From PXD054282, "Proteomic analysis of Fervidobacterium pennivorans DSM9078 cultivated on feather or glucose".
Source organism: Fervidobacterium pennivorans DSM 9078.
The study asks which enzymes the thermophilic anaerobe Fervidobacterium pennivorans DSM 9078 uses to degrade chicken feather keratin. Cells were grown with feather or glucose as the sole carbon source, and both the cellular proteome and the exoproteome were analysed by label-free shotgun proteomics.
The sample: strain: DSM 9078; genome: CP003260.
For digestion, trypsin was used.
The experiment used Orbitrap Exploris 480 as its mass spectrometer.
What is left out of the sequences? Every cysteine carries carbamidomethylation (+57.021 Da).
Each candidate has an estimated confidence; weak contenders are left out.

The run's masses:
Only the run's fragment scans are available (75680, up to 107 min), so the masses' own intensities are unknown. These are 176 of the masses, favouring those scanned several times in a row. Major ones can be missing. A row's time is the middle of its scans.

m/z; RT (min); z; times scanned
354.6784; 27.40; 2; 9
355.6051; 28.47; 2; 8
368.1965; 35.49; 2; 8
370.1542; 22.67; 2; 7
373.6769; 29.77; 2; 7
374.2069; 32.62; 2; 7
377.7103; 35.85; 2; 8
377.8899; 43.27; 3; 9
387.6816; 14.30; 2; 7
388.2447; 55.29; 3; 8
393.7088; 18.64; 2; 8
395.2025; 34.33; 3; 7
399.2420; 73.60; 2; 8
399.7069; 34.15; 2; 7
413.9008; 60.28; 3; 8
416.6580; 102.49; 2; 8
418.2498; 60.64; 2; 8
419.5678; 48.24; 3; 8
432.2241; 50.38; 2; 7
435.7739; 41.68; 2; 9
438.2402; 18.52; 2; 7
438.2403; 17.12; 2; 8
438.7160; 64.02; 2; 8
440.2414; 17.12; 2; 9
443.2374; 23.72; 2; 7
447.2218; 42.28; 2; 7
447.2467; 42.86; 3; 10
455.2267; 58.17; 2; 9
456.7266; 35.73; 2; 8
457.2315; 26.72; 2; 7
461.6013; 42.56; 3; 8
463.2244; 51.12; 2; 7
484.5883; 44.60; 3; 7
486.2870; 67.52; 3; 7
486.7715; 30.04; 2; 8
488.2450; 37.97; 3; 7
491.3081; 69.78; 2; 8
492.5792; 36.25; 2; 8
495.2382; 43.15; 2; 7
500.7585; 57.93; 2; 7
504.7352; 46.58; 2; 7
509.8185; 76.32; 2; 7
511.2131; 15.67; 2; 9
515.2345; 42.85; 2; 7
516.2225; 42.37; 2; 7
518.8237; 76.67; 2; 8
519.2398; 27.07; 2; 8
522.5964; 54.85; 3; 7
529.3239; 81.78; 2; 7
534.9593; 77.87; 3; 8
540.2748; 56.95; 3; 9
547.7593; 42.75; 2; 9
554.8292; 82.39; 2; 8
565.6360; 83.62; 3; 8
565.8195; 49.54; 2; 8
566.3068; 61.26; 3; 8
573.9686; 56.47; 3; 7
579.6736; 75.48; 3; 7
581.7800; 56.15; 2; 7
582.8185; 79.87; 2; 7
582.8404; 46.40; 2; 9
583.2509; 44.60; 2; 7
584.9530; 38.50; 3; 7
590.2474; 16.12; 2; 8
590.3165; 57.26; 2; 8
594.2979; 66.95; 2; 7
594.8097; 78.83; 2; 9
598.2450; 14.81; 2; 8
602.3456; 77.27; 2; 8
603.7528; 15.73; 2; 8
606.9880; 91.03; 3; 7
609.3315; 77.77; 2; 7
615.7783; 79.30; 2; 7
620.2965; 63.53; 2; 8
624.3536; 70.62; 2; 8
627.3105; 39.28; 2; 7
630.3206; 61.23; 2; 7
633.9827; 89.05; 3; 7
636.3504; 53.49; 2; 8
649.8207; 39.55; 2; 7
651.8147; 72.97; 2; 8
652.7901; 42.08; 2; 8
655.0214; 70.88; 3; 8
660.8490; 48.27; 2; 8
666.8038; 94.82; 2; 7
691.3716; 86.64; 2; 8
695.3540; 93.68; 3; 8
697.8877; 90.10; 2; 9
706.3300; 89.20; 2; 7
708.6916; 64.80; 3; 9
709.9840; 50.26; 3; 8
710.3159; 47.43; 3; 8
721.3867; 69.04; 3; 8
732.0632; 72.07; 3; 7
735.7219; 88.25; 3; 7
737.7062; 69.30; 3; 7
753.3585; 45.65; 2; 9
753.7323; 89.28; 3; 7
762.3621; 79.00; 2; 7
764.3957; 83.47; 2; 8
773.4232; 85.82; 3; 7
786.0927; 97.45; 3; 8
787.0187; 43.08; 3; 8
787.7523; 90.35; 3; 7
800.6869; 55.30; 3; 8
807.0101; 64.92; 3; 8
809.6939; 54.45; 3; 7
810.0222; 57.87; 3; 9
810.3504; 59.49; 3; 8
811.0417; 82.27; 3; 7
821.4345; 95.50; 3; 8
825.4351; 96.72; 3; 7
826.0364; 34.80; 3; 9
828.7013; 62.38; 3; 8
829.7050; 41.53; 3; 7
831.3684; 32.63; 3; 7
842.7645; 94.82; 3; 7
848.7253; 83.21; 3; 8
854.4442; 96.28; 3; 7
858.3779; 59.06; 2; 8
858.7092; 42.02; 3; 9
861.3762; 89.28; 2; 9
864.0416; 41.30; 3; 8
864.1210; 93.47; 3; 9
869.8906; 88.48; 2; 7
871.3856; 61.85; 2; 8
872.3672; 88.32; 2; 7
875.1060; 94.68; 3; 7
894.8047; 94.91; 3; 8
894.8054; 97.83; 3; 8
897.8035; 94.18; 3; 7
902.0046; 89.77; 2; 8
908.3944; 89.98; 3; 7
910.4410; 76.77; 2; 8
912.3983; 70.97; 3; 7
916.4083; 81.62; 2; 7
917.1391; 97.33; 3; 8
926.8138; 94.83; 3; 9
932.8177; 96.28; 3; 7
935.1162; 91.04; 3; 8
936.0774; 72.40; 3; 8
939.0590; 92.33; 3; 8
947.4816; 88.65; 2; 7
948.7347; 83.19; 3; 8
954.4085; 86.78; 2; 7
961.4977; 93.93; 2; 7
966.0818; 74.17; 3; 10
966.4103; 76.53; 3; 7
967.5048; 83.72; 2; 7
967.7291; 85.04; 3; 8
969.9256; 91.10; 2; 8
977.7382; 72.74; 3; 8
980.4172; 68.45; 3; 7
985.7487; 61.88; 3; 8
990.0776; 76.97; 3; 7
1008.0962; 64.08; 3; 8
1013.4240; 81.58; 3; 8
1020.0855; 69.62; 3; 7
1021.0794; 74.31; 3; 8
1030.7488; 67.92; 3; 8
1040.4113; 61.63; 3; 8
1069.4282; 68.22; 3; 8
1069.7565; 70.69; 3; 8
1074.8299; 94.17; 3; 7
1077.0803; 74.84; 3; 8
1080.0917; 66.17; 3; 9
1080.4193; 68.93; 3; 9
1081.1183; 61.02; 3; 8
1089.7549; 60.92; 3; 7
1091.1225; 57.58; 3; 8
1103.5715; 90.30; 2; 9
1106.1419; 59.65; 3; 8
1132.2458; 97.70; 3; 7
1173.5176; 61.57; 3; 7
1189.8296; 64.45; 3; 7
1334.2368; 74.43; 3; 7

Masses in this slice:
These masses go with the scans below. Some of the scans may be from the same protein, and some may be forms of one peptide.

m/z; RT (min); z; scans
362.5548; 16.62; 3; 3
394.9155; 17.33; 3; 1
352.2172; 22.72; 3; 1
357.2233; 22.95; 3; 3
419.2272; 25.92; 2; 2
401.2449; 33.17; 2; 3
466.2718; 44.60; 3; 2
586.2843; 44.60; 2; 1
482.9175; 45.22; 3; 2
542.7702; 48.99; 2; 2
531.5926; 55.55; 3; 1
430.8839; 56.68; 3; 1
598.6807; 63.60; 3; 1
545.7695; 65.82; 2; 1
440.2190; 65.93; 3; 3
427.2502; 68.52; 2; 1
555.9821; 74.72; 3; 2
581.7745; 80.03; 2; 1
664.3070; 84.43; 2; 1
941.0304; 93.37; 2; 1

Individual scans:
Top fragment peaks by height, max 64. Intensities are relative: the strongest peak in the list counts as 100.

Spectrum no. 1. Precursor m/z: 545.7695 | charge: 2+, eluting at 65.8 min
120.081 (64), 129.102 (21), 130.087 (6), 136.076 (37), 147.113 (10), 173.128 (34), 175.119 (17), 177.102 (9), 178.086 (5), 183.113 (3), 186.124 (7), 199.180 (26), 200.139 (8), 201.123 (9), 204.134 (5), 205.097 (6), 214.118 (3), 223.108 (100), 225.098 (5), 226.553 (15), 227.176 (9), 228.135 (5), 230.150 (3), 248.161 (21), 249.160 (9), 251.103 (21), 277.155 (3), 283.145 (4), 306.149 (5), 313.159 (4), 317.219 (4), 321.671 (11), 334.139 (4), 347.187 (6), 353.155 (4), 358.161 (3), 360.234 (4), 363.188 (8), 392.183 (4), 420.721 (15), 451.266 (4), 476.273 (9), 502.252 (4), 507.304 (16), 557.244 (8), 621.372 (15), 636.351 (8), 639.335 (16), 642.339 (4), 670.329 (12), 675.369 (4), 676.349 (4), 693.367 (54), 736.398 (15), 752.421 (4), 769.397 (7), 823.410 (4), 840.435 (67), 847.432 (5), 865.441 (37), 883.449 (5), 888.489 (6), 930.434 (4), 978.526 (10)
Leading candidate: SYFGEFGKR - firm
Peaks accounted for: 175.119 y1, 360.234 y3, 507.304 y4, 636.351 y5, 693.367 y6, 347.187 y6++, 840.435 y7, 420.721 y7++, 502.252 y8++, 251.103 b2, 823.410 y7-NH3, 223.108 a2, 177.102 internal FG-CO, 186.124 internal GK, 205.097 internal FG, 334.139 internal FGE, 120.081 immonium F, 136.076 immonium Y

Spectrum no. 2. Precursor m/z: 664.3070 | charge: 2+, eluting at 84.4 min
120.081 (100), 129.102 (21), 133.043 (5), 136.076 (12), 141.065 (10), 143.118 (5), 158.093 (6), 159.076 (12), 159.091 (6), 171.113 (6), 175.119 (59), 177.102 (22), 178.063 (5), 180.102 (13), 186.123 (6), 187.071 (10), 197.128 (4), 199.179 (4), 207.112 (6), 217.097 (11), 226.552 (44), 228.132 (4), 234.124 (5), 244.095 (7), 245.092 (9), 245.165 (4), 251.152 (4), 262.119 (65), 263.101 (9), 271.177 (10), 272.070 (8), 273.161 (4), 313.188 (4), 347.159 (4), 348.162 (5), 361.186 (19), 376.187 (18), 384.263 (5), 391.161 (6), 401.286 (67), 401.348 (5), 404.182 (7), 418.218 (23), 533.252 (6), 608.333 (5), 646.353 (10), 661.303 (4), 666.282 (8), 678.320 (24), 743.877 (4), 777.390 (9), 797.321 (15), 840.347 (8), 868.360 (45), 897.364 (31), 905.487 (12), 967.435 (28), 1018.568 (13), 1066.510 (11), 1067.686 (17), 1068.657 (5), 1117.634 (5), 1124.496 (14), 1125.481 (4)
Leading candidate: FNVVAMFDNDR - firm
Peaks accounted for: 175.119 y1, 666.282 y5, 797.321 y6, 868.360 y7, 967.435 y8, 262.119 b2, 361.186 b3, 158.093 y1-NH3, 245.092 b2-NH3, 234.124 a2, 143.118 internal VA-CO, 171.113 internal VA, 263.101 internal FD, 313.188 internal NVV, 120.081 immonium F
Apparently also in the isolation window: GEFFNEFVIKVPENYR (3+), giving 187.071 b2, 678.320 y5, 777.390 y6, 905.487 y7, 1018.568 y8, 1117.634 y9

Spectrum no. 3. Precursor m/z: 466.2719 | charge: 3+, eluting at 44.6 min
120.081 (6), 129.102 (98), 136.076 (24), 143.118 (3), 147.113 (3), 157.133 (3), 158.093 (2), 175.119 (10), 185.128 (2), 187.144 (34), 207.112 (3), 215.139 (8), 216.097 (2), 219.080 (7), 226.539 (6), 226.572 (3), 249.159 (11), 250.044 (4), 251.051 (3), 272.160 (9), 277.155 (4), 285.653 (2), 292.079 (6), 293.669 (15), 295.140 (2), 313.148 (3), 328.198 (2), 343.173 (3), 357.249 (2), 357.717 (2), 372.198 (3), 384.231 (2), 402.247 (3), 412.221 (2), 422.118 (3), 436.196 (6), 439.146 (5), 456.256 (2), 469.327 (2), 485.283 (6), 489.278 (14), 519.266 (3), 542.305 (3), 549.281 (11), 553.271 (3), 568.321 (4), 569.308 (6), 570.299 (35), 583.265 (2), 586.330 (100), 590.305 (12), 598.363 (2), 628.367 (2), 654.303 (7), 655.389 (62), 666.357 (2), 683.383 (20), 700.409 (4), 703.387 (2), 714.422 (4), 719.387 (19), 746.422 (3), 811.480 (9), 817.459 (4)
Leading candidate: ADRLNIKPSQVR - firm
Peaks accounted for: 175.119 y1, 402.247 y3, 489.278 y4, 586.330 y5, 293.669 y5++, 714.422 y6, 357.717 y6++, 343.173 b3, 456.256 b4, 570.299 b5, 285.653 b5++, 683.383 b6, 811.480 b7, 158.093 y1-NH3, 568.321 y5-H2O, 569.308 y5-NH3, 553.271 b5-NH3, 666.357 b6-NH3, 542.305 a5, 655.389 a6, 295.140 internal PSQ-H2O, 313.148 internal PSQ, 412.221 internal PSQV

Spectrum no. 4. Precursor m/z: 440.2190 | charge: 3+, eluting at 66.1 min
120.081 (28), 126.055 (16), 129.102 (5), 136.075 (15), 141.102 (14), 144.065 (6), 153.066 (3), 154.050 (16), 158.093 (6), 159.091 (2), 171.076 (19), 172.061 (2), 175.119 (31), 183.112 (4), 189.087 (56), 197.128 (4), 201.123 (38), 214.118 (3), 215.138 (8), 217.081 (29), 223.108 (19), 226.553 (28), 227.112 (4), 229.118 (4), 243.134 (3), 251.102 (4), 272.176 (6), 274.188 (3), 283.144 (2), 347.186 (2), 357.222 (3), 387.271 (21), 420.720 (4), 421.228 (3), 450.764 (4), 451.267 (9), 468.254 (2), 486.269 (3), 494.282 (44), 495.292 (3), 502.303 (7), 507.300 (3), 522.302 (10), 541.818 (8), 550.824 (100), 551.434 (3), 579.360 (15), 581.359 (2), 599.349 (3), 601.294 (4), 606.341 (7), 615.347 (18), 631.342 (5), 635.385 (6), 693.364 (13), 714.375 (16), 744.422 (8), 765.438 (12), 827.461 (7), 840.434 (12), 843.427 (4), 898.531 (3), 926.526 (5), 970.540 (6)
Relative to scan 1, the neutral mass is about 228.11 Da heavier. The peaks in common include scan 1's y1, y4, y6, y6++, y7 and y7++.
Leading candidate: DLSYFGEFGKR - firm
Peaks accounted for: 175.119 y1, 507.300 y4, 693.364 y6, 347.186 y6++, 840.434 y7, 420.720 y7++, 229.118 b2, 158.093 y1-NH3, 201.123 a2, 120.081 immonium F, 136.075 immonium Y

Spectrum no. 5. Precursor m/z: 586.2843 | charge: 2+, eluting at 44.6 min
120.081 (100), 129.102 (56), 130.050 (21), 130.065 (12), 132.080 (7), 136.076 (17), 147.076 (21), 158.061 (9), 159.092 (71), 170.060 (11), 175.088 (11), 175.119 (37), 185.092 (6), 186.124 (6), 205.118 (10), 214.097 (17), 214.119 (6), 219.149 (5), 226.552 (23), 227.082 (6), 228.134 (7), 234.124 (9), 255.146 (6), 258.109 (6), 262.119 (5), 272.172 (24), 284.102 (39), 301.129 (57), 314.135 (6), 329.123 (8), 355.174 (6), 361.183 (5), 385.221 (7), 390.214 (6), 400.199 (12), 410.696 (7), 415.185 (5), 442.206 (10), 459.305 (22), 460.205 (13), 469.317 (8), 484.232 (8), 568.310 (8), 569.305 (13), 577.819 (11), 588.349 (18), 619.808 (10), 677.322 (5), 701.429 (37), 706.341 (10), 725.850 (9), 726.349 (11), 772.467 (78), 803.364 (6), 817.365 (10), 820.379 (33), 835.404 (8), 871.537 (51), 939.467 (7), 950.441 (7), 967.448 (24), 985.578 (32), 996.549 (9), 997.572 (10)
Leading candidate: YKEEGVNFVS - speculative
Peaks accounted for: 205.118 y2, 706.341 b6, 820.379 b7, 410.696 b7++, 967.448 b8, 484.232 b8++, 803.364 b7-NH3, 950.441 b8-NH3, 120.081 immonium F, 136.076 immonium Y

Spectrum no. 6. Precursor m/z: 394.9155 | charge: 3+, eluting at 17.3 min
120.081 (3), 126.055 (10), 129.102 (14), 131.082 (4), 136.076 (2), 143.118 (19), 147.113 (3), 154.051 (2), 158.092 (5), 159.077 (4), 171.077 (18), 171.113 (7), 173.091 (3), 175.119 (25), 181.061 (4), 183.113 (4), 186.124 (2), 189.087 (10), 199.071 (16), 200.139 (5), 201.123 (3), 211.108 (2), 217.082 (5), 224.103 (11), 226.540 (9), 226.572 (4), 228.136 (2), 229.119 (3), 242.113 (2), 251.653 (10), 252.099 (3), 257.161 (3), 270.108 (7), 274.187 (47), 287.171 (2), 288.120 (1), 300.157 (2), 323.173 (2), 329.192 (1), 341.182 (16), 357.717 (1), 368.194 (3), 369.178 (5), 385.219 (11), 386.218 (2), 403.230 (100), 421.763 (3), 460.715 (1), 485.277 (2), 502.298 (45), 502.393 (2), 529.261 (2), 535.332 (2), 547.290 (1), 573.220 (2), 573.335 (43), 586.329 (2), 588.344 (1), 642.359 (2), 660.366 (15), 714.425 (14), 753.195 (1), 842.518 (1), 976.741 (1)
Leading candidate: LNIKPSQVRK - good
Peaks accounted for: 147.113 y1, 714.425 y6, 357.717 y6++, 842.518 y7, 421.763 y7++, 535.332 y9++, 228.136 b2, 129.102 y1-H2O, 257.161 y4-NH3++, 211.108 b2-NH3, 200.139 a2
Apparently also in the isolation window: ESAVEVR (2+), giving 175.119 y1, 217.082 b2, 274.187 y2, 288.120 b3, 403.230 y3, 502.298 y4, 573.335 y5, 660.366 y6

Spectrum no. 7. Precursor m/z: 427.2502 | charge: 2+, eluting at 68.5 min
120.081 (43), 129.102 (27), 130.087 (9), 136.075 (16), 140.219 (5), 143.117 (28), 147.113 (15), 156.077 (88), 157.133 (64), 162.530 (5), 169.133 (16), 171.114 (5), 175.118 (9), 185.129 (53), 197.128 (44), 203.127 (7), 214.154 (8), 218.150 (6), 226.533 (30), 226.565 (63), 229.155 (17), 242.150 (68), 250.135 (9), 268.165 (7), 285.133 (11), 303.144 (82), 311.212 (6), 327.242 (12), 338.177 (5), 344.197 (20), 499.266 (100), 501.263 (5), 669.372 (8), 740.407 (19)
Leading candidate: IAGIPVFH - firm
Peaks accounted for: 156.077 y1, 303.144 y2, 499.266 y4, 250.135 y4++, 669.372 y6, 740.407 y7, 185.129 b2, 242.150 b3, 285.133 y2-H2O, 157.133 a2, 214.154 a3, 143.117 internal GI-CO, 169.133 internal PV-CO, 171.114 internal GI, 197.128 internal PV, 268.165 internal GIP, 344.197 internal PVF, 120.081 immonium F

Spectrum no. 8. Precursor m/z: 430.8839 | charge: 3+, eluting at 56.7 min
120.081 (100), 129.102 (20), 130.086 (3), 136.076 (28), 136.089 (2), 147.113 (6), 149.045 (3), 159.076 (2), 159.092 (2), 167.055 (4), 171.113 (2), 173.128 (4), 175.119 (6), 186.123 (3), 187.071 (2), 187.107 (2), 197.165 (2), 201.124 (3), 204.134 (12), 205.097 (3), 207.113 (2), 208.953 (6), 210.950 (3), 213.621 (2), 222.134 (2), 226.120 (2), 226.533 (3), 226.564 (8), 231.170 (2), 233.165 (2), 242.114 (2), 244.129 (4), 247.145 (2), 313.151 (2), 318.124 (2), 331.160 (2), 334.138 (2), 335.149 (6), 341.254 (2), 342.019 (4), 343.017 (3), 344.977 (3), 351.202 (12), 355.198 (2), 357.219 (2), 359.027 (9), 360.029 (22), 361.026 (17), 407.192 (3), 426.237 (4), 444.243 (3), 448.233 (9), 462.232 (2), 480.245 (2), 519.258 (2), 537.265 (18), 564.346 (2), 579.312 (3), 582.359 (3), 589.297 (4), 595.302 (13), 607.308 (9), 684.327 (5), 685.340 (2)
Leading candidate: KDLSYFGEFGK - firm
Peaks accounted for: 147.113 y1, 204.134 y2, 351.202 y3, 480.245 y4, 537.265 y5, 244.129 b2, 444.243 b4, 607.308 b5, 129.102 y1-H2O, 130.086 y1-NH3, 186.123 y2-H2O, 187.107 y2-NH3, 462.232 y4-H2O, 519.258 y5-H2O, 226.120 b2-H2O, 426.237 b4-H2O, 213.621 b4-H2O++, 589.297 b5-H2O, 579.312 a5, 159.076 internal GE-CO, 173.128 internal LS-CO, 187.071 internal GE, 201.124 internal LS, 205.097 internal FG, 334.138 internal FGE, 120.081 immonium F, 136.076 immonium Y
Apparently also in the isolation window: KVIPGSLFICR (3+), giving 175.119 y1, 335.149 y2, 341.254 b3, 448.233 y3, 582.359 b6, 595.302 y4

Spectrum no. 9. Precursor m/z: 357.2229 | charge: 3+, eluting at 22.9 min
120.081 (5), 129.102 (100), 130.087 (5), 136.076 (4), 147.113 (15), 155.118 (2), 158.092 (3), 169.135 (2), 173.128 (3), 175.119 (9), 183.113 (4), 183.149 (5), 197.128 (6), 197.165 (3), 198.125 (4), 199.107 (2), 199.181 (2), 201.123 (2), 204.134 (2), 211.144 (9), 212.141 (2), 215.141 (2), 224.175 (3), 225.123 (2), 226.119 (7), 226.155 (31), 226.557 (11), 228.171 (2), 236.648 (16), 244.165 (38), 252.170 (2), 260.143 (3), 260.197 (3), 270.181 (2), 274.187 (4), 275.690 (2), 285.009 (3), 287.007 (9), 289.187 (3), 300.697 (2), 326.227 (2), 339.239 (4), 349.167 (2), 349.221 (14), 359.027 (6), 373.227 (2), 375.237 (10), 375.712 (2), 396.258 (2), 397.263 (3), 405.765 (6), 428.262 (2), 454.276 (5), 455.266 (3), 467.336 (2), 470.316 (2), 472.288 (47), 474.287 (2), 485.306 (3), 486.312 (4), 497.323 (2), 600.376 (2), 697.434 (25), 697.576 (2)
Leading candidate: MKIPKPTVR - firm
Peaks accounted for: 175.119 y1, 274.187 y2, 375.237 y3, 472.288 y4, 236.648 y4++, 300.697 y5++, 697.434 y6, 349.221 y6++, 405.765 y7++, 260.143 b2, 373.227 b3, 158.092 y1-NH3, 454.276 y4-H2O, 339.239 internal KIP, 467.336 internal KIPK

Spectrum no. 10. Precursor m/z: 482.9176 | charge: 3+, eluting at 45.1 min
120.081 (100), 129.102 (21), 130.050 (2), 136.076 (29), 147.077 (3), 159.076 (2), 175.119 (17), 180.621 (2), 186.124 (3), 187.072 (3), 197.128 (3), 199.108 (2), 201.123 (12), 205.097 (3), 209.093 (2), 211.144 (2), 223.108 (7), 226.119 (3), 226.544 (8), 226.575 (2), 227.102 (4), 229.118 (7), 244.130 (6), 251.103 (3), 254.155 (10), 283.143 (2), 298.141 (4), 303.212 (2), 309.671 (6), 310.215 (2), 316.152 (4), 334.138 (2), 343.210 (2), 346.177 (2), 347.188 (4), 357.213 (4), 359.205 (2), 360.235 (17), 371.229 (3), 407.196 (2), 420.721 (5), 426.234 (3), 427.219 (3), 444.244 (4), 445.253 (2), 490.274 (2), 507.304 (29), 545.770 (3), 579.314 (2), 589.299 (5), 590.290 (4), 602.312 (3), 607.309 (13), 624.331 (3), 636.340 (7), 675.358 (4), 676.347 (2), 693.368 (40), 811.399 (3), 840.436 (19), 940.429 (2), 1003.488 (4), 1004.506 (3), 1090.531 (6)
Compared with scan 4, the neutral mass is about 128.10 Da heavier. Recurring here: that scan's y1, y4, y6, y6++, y7 and y7++. Moved by the same mass: that scan's b2 to 357.213 (b3 here).
Leading candidate: KDLSYFGEFGKR - firm
Peaks accounted for: 175.119 y1, 303.212 y2, 360.235 y3, 180.621 y3++, 507.304 y4, 254.155 y4++, 636.340 y5, 693.368 y6, 347.188 y6++, 840.436 y7, 420.721 y7++, 1090.531 y9, 545.770 y9++, 602.312 y10++, 244.130 b2, 357.213 b3, 444.244 b4, 607.309 b5, 811.399 b7, 343.210 y3-NH3, 490.274 y4-NH3, 309.671 y5-H2O++, 675.358 y6-H2O, 676.347 y6-NH3, 226.119 b2-H2O, 227.102 b2-NH3, 426.234 b4-H2O, 427.219 b4-NH3, 589.299 b5-H2O, 579.314 a5, 159.076 internal GE-CO, 186.124 internal GK, 187.072 internal GE, 201.123 internal LS, 205.097 internal FG, 223.108 internal SY-CO, 229.118 internal DL, 251.103 internal SY, 298.141 internal DLS-H2O, 316.152 internal DLS, 334.138 internal FGE, 120.081 immonium F, 136.076 immonium Y

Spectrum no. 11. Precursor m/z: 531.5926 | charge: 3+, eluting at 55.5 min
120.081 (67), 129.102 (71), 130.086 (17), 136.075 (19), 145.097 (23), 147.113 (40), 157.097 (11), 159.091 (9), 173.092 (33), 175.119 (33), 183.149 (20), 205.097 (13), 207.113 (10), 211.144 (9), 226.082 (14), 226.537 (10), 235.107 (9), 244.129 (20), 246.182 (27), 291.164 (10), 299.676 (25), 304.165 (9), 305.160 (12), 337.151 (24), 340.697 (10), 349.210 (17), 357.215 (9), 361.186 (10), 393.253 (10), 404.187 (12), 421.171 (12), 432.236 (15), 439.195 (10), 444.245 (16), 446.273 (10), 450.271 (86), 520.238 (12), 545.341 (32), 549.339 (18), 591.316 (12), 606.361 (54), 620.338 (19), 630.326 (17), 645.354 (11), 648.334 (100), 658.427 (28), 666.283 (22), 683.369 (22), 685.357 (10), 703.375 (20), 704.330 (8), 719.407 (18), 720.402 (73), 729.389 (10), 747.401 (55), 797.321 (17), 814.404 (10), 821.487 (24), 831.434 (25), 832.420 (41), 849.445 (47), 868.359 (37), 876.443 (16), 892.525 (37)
Against scan 2, this peptide measures about 265.16 Da heavier. Shared peaks include scan 2's y1, y5, y6 and y7.
Leading candidate: HKFNVVAMFDNDR - good
Peaks accounted for: 175.119 y1, 404.187 y3, 666.283 y5, 797.321 y6, 868.359 y7, 305.160 b5-NH3++, 120.081 immonium F

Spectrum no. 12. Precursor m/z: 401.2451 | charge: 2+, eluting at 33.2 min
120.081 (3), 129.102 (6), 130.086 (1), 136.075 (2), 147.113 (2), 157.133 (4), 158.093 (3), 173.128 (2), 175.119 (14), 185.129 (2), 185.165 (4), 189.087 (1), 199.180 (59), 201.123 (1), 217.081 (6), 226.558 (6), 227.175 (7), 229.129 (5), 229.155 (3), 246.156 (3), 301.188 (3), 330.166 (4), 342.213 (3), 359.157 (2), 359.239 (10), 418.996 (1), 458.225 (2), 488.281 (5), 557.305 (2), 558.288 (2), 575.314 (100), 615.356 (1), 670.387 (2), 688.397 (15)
Leading candidate: LISEIAR - firm
Peaks accounted for: 175.119 y1, 246.156 y2, 359.239 y3, 488.281 y4, 575.314 y5, 688.397 y6, 227.175 b2, 158.093 y1-NH3, 229.129 y2-NH3, 342.213 y3-NH3, 557.305 y5-H2O, 558.288 y5-NH3, 670.387 y6-H2O, 199.180 a2, 157.133 internal IA-CO, 173.128 internal IS-CO, 185.129 internal IA, 189.087 internal SE-CO, 201.123 internal IS, 217.081 internal SE, 330.166 internal ISE

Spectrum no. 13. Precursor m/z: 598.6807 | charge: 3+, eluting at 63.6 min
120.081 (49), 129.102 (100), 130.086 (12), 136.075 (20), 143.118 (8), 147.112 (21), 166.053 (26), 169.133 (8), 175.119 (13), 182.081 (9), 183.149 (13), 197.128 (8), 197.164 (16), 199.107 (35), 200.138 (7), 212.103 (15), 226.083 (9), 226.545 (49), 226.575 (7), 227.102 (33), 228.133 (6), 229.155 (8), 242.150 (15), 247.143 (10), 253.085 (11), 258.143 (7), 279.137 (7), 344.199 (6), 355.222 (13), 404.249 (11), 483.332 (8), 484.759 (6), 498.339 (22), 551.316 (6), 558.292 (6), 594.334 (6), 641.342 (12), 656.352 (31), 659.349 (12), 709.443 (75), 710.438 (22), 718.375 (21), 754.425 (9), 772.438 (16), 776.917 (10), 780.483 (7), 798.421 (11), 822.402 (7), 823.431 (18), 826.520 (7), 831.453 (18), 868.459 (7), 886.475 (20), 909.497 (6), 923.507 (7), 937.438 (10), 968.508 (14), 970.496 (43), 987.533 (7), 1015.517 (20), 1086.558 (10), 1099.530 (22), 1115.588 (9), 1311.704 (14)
Leading candidate: KIAGIPVFHISELNQK - good
Peaks accounted for: 147.112 y1, 718.375 y6, 831.453 y7, 968.508 y8, 484.759 y8++, 1115.588 y9, 558.292 y9++, 1311.704 y11, 656.352 y11++, 776.917 y14++, 483.332 b5, 826.520 b8, 129.102 y1-H2O, 130.086 y1-NH3, 258.143 y2-NH3, 242.150 internal IAG, 594.334 internal PVFHI, 120.081 immonium F
Apparently also in the isolation window: EYRPIINEAPNPLIR (3+), giving 175.119 y1, 498.339 y4, 659.349 b5, 772.438 b6, 886.475 b7, 1015.517 b8, 1086.558 b9

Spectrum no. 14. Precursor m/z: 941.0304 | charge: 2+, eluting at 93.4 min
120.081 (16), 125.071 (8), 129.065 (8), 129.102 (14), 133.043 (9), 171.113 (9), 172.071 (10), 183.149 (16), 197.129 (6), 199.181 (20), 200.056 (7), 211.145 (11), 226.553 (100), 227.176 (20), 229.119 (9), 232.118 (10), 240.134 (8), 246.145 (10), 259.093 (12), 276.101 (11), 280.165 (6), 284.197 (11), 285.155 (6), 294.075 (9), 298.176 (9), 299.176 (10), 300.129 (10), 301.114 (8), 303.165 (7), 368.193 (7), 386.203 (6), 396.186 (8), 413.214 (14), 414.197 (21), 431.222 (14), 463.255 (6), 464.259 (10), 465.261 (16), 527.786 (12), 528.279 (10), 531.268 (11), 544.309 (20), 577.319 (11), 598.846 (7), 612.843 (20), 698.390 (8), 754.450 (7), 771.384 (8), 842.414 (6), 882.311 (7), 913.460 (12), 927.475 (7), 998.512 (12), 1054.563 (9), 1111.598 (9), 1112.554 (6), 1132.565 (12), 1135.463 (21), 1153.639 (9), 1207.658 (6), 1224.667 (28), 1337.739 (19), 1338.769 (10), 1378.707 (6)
Leading candidate: IIGVNKEWNVAIIGAGNL - firm
Peaks accounted for: 246.145 y2, 303.165 y3, 431.222 y5, 544.309 y6, 227.176 b2, 284.197 b3, 754.450 b7, 1054.563 b9, 527.786 b9++, 1153.639 b10, 577.319 b10++, 1224.667 b11, 612.843 b11++, 1337.739 b12, 229.119 y2-NH3, 285.155 y3-H2O, 414.197 y5-NH3, 1207.658 b11-NH3, 199.181 a2, 300.129 internal GAGN

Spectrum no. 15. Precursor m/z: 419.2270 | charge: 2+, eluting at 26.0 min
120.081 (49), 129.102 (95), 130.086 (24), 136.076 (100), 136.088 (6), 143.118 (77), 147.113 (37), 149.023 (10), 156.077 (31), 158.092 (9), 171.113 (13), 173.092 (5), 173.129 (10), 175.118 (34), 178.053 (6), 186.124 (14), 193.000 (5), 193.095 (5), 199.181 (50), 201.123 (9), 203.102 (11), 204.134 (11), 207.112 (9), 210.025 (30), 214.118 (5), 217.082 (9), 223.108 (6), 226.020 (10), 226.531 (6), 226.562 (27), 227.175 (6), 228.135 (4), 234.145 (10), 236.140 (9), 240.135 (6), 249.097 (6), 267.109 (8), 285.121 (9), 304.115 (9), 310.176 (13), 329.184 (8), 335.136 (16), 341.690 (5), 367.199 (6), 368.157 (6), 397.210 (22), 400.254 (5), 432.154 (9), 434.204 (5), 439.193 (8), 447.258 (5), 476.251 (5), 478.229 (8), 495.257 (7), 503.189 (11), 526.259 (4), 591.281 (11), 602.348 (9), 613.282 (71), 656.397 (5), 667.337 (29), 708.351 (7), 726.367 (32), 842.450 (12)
Leading candidate: GLGYNVSK - good
Peaks accounted for: 147.113 y1, 234.145 y2, 447.258 y4, 667.337 y6, 171.113 b2, 228.135 b3, 129.102 y1-H2O, 130.086 y1-NH3, 143.118 a2, 335.136 internal GYN, 434.204 internal GYNV, 136.076 immonium Y

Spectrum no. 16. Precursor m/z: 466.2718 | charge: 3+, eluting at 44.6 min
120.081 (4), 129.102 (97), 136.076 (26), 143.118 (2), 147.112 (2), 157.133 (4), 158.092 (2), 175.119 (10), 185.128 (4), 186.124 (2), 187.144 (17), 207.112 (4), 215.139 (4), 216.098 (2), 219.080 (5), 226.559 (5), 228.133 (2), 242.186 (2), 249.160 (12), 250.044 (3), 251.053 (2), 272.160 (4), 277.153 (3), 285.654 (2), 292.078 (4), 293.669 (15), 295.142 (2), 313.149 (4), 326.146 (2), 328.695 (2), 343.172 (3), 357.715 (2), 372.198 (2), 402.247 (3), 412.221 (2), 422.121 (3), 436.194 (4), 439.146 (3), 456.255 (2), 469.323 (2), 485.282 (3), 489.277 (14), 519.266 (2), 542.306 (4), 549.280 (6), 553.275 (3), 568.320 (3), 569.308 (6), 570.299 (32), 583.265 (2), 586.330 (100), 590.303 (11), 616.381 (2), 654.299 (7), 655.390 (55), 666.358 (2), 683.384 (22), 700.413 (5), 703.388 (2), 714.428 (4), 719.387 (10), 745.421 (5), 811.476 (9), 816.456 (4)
The same precursor as scan 3 and at about the same time. Shared peaks include that scan's b7, y1, y3, y4, y5, y5++, y6 and y6++.
Leading candidate: ADRLNIKPSQVR - firm
Peaks accounted for: 175.119 y1, 402.247 y3, 489.277 y4, 586.330 y5, 293.669 y5++, 714.428 y6, 357.715 y6++, 343.172 b3, 456.255 b4, 570.299 b5, 285.654 b5++, 683.384 b6, 811.476 b7, 158.092 y1-NH3, 568.320 y5-H2O, 569.308 y5-NH3, 326.146 b3-NH3, 553.275 b5-NH3, 666.358 b6-NH3, 542.306 a5, 655.390 a6, 216.098 internal SQ, 228.133 internal LN, 242.186 internal IK, 295.142 internal PSQ-H2O, 313.149 internal PSQ, 412.221 internal PSQV

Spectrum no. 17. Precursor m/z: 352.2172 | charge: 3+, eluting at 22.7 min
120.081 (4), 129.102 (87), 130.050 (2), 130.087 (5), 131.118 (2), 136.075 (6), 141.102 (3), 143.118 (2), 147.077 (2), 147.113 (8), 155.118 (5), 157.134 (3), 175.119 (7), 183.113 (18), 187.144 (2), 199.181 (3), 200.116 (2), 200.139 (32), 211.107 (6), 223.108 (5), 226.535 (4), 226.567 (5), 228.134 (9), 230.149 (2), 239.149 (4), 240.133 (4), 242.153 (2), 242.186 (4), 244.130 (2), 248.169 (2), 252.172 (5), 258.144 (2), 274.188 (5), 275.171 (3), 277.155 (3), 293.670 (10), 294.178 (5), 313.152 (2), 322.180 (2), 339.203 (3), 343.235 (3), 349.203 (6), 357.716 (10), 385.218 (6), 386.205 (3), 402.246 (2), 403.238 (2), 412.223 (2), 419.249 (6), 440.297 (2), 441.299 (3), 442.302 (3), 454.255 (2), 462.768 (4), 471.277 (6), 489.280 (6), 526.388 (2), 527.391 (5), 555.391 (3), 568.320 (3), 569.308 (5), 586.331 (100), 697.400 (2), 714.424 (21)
Relative to scan 6, the neutral mass is about 128.09 Da lighter. Shared peaks include scan 6's b2. Moved by the same mass, divided by the ion's charge: that scan's y6 to 586.331 (y5 here), y6++ to 293.670 (y5++ here), y7 to 714.424 (y6 here), y7++ to 357.716 (y6++ here), y9++ to 471.277 (y8++ here).
Leading candidate: LNIKPSQVR - firm
Peaks accounted for: 175.119 y1, 274.188 y2, 402.246 y3, 489.280 y4, 586.331 y5, 293.670 y5++, 714.424 y6, 357.716 y6++, 471.277 y8++, 228.134 b2, 385.218 y3-NH3, 568.320 y5-H2O, 569.308 y5-NH3, 697.400 y6-NH3, 349.203 y6-NH3++, 462.768 y8-NH3++, 211.107 b2-NH3, 275.171 b5-NH3++, 200.139 a2, 242.186 internal IK, 313.152 internal PSQ

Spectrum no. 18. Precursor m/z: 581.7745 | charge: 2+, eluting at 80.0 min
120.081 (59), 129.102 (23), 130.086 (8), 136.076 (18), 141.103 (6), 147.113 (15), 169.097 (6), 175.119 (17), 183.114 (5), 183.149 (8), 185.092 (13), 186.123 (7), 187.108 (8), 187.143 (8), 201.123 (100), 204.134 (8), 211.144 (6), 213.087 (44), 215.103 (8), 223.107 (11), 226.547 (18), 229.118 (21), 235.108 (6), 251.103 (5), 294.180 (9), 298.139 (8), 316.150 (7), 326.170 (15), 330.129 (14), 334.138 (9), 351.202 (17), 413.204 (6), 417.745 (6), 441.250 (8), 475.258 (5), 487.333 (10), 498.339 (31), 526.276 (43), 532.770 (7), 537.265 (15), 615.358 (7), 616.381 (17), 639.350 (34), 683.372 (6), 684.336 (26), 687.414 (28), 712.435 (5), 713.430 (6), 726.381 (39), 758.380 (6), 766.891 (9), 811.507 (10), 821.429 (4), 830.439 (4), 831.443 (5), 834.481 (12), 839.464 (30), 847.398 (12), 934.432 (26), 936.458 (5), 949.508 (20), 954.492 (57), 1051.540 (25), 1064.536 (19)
Relative to scan 8, this peptide measures about 128.10 Da lighter. The peaks in common include scan 8's y1, y2, y3 and y5. Moved by the same mass: scan 8's b4 to 316.150 (b3 here).
Leading candidate: DLSYFGEFGK - firm
Peaks accounted for: 147.113 y1, 204.134 y2, 351.202 y3, 537.265 y5, 684.336 y6, 847.398 y7, 934.432 y8, 229.118 b2, 316.150 b3, 129.102 y1-H2O, 130.086 y1-NH3, 186.123 y2-H2O, 187.108 y2-NH3, 298.139 b3-H2O, 201.123 a2, 334.138 internal FGE, 120.081 immonium F, 136.076 immonium Y

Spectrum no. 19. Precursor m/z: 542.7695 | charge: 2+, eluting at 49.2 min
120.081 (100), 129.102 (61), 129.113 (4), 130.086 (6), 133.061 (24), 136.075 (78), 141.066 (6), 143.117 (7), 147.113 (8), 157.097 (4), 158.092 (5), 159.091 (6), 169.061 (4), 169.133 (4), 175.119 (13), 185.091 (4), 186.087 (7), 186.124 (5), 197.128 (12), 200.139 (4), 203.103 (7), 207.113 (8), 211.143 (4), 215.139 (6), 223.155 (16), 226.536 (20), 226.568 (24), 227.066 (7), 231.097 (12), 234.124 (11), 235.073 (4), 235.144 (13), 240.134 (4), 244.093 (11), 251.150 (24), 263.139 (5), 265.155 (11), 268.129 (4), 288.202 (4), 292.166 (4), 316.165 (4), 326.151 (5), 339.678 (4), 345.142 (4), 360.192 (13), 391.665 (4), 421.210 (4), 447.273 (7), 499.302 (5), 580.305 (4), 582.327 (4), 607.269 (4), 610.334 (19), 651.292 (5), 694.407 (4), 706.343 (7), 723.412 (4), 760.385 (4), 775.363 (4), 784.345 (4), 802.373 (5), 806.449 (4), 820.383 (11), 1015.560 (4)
Leading candidate: YKEEGVNFV - fair
Peaks accounted for: 265.155 y2, 292.166 b2, 421.210 b3, 607.269 b5, 706.343 b6, 820.383 b7, 775.363 y7-H2O, 802.373 b7-H2O, 120.081 immonium F, 136.075 immonium Y

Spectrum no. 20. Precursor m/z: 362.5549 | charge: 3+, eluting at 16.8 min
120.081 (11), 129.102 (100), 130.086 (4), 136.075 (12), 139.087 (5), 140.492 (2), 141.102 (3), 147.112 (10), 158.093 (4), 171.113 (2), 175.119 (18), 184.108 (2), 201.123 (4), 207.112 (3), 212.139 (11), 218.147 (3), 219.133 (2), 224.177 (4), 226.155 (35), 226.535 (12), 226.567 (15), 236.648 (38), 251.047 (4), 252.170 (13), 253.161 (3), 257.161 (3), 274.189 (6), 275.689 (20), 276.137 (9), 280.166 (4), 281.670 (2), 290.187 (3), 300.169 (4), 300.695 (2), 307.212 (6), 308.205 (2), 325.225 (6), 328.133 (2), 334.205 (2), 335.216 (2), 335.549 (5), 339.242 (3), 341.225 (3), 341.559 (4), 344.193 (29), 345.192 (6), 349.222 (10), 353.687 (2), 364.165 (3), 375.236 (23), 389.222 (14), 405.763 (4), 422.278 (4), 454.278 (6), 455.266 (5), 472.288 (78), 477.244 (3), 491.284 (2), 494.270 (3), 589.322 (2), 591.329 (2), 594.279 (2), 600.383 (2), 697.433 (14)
Compared with scan 9, this peptide measures about 16.00 Da heavier. The peaks in common include scan 9's y2, y3, y4, y4++, y5++, y6, y6++ and y7++. Moved by the same mass: scan 9's b2 to 276.137, b3 to 389.222.
Leading candidate: M[+15.9949]KIPKPTVR - firm
Peaks accounted for: 175.119 y1, 274.189 y2, 375.236 y3, 472.288 y4, 236.648 y4++, 600.383 y5, 300.695 y5++, 697.433 y6, 349.222 y6++, 405.763 y7++, 276.137 b2, 389.222 b3, 158.093 y1-NH3, 257.161 y2-NH3, 454.278 y4-H2O, 455.266 y4-NH3, 212.139 b2-CH4SO, 325.225 b3-CH4SO, 422.278 b4-CH4SO, 341.225 prec-CH4SO+++, 339.242 internal KIP

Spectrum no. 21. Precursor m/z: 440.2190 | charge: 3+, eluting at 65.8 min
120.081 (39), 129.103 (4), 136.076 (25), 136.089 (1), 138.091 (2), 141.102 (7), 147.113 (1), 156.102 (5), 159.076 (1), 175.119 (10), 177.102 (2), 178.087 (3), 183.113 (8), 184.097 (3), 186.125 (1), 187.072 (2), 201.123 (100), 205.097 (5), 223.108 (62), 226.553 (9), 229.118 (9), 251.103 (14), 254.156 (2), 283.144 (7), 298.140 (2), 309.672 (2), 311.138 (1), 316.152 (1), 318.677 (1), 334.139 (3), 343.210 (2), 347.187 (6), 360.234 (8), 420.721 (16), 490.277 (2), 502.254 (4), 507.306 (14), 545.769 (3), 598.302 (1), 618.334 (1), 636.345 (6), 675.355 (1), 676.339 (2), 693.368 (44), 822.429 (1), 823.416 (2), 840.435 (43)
The same precursor as scan 4 and at about the same time. Shared peaks include that scan's b2, y1, y4, y6, y6++, y7 and y7++.
Leading candidate: DLSYFGEFGKR - firm
Peaks accounted for: 175.119 y1, 360.234 y3, 507.306 y4, 254.156 y4++, 636.345 y5, 318.677 y5++, 693.368 y6, 347.187 y6++, 840.435 y7, 420.721 y7++, 502.254 y8++, 545.769 y9++, 229.118 b2, 316.152 b3, 343.210 y3-NH3, 490.277 y4-NH3, 618.334 y5-H2O, 309.672 y5-H2O++, 675.355 y6-H2O, 676.339 y6-NH3, 822.429 y7-H2O, 823.416 y7-NH3, 298.140 b3-H2O, 201.123 a2, 159.076 internal GE-CO, 177.102 internal FG-CO, 186.125 internal GK, 187.072 internal GE, 205.097 internal FG, 223.108 internal SY-CO, 251.103 internal SY, 283.144 internal YF-CO, 311.138 internal YF, 334.139 internal FGE, 120.081 immonium F, 136.076 immonium Y

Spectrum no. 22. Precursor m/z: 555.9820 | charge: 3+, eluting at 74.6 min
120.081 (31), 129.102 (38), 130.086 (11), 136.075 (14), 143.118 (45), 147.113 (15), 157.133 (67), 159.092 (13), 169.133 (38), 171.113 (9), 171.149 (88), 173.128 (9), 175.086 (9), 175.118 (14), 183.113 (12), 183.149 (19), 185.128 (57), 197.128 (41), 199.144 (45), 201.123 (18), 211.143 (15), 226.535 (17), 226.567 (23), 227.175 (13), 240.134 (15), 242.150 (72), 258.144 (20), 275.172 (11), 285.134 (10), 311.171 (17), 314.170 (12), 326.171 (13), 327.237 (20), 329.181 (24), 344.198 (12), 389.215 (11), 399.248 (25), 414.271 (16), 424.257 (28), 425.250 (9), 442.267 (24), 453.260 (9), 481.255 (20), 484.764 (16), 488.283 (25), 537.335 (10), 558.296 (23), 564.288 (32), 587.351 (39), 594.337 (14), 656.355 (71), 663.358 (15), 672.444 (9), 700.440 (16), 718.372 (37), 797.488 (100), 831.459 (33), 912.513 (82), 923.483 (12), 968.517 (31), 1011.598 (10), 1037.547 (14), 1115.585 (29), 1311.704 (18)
Against scan 13, the neutral mass is about 128.10 Da lighter. The peaks in common include that scan's y6, y7, y8, y8++, y9, y9++, y11 and y11++.
Leading candidate: IAGIPVFHISELNQK - firm
Peaks accounted for: 147.113 y1, 275.172 y2, 389.215 y3, 718.372 y6, 831.459 y7, 968.517 y8, 484.764 y8++, 1115.585 y9, 558.296 y9++, 1311.704 y11, 656.355 y11++, 185.128 b2, 242.150 b3, 129.102 y1-H2O, 130.086 y1-NH3, 258.144 y2-NH3, 157.133 a2, 344.198 internal PVF, 481.255 internal PVFH, 594.337 internal PVFHI, 120.081 immonium F
Apparently also in the isolation window: VVDPLVELAR (2+), giving 175.118 y1, 199.144 b2, 314.170 b3, 488.283 y4, 587.351 y5, 700.440 y6, 797.488 y7, 912.513 y8

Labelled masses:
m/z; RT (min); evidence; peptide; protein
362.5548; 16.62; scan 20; M[+15.9949]KIPKPTVR; rex
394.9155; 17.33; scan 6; LNIKPSQVRK; rex
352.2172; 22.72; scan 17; LNIKPSQVR; rex
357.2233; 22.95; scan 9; MKIPKPTVR; rex
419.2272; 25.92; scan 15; GLGYNVSK; rex
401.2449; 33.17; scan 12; LISEIAR; rex
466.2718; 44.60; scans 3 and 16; ADRLNIKPSQVR; rex
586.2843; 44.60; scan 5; YKEEGVNFVS (only a guess); rex, if the peptide is right
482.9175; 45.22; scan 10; KDLSYFGEFGKR; rex
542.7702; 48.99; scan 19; YKEEGVNFV (uncertain); rex, if the peptide is right
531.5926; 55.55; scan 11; HKFNVVAMFDNDR; rex
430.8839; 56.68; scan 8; KDLSYFGEFGK; rex
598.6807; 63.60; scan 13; KIAGIPVFHISELNQK; rex
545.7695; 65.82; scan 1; SYFGEFGKR; rex
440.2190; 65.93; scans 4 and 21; DLSYFGEFGKR; rex
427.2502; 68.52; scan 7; IAGIPVFH; rex
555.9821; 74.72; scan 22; IAGIPVFHISELNQK; rex
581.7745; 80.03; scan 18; DLSYFGEFGK; rex
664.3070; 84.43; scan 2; FNVVAMFDNDR; rex
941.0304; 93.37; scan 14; IIGVNKEWNVAIIGAGNL; rex

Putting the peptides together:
- Scans 1, 2, 3, 4, 6, 7, 8, 9, 10, 11, 12, 13, 14, 15, 16, 17, 18, 20, 21 and 22: 17 peptides of Redox-sensing transcriptional repressor Rex (rex, H9UBS4). These scans cover residues 1-9, 35-91, 104-116 and 122-137 of its 214 residues. Scans 5 and 19 may belong here too.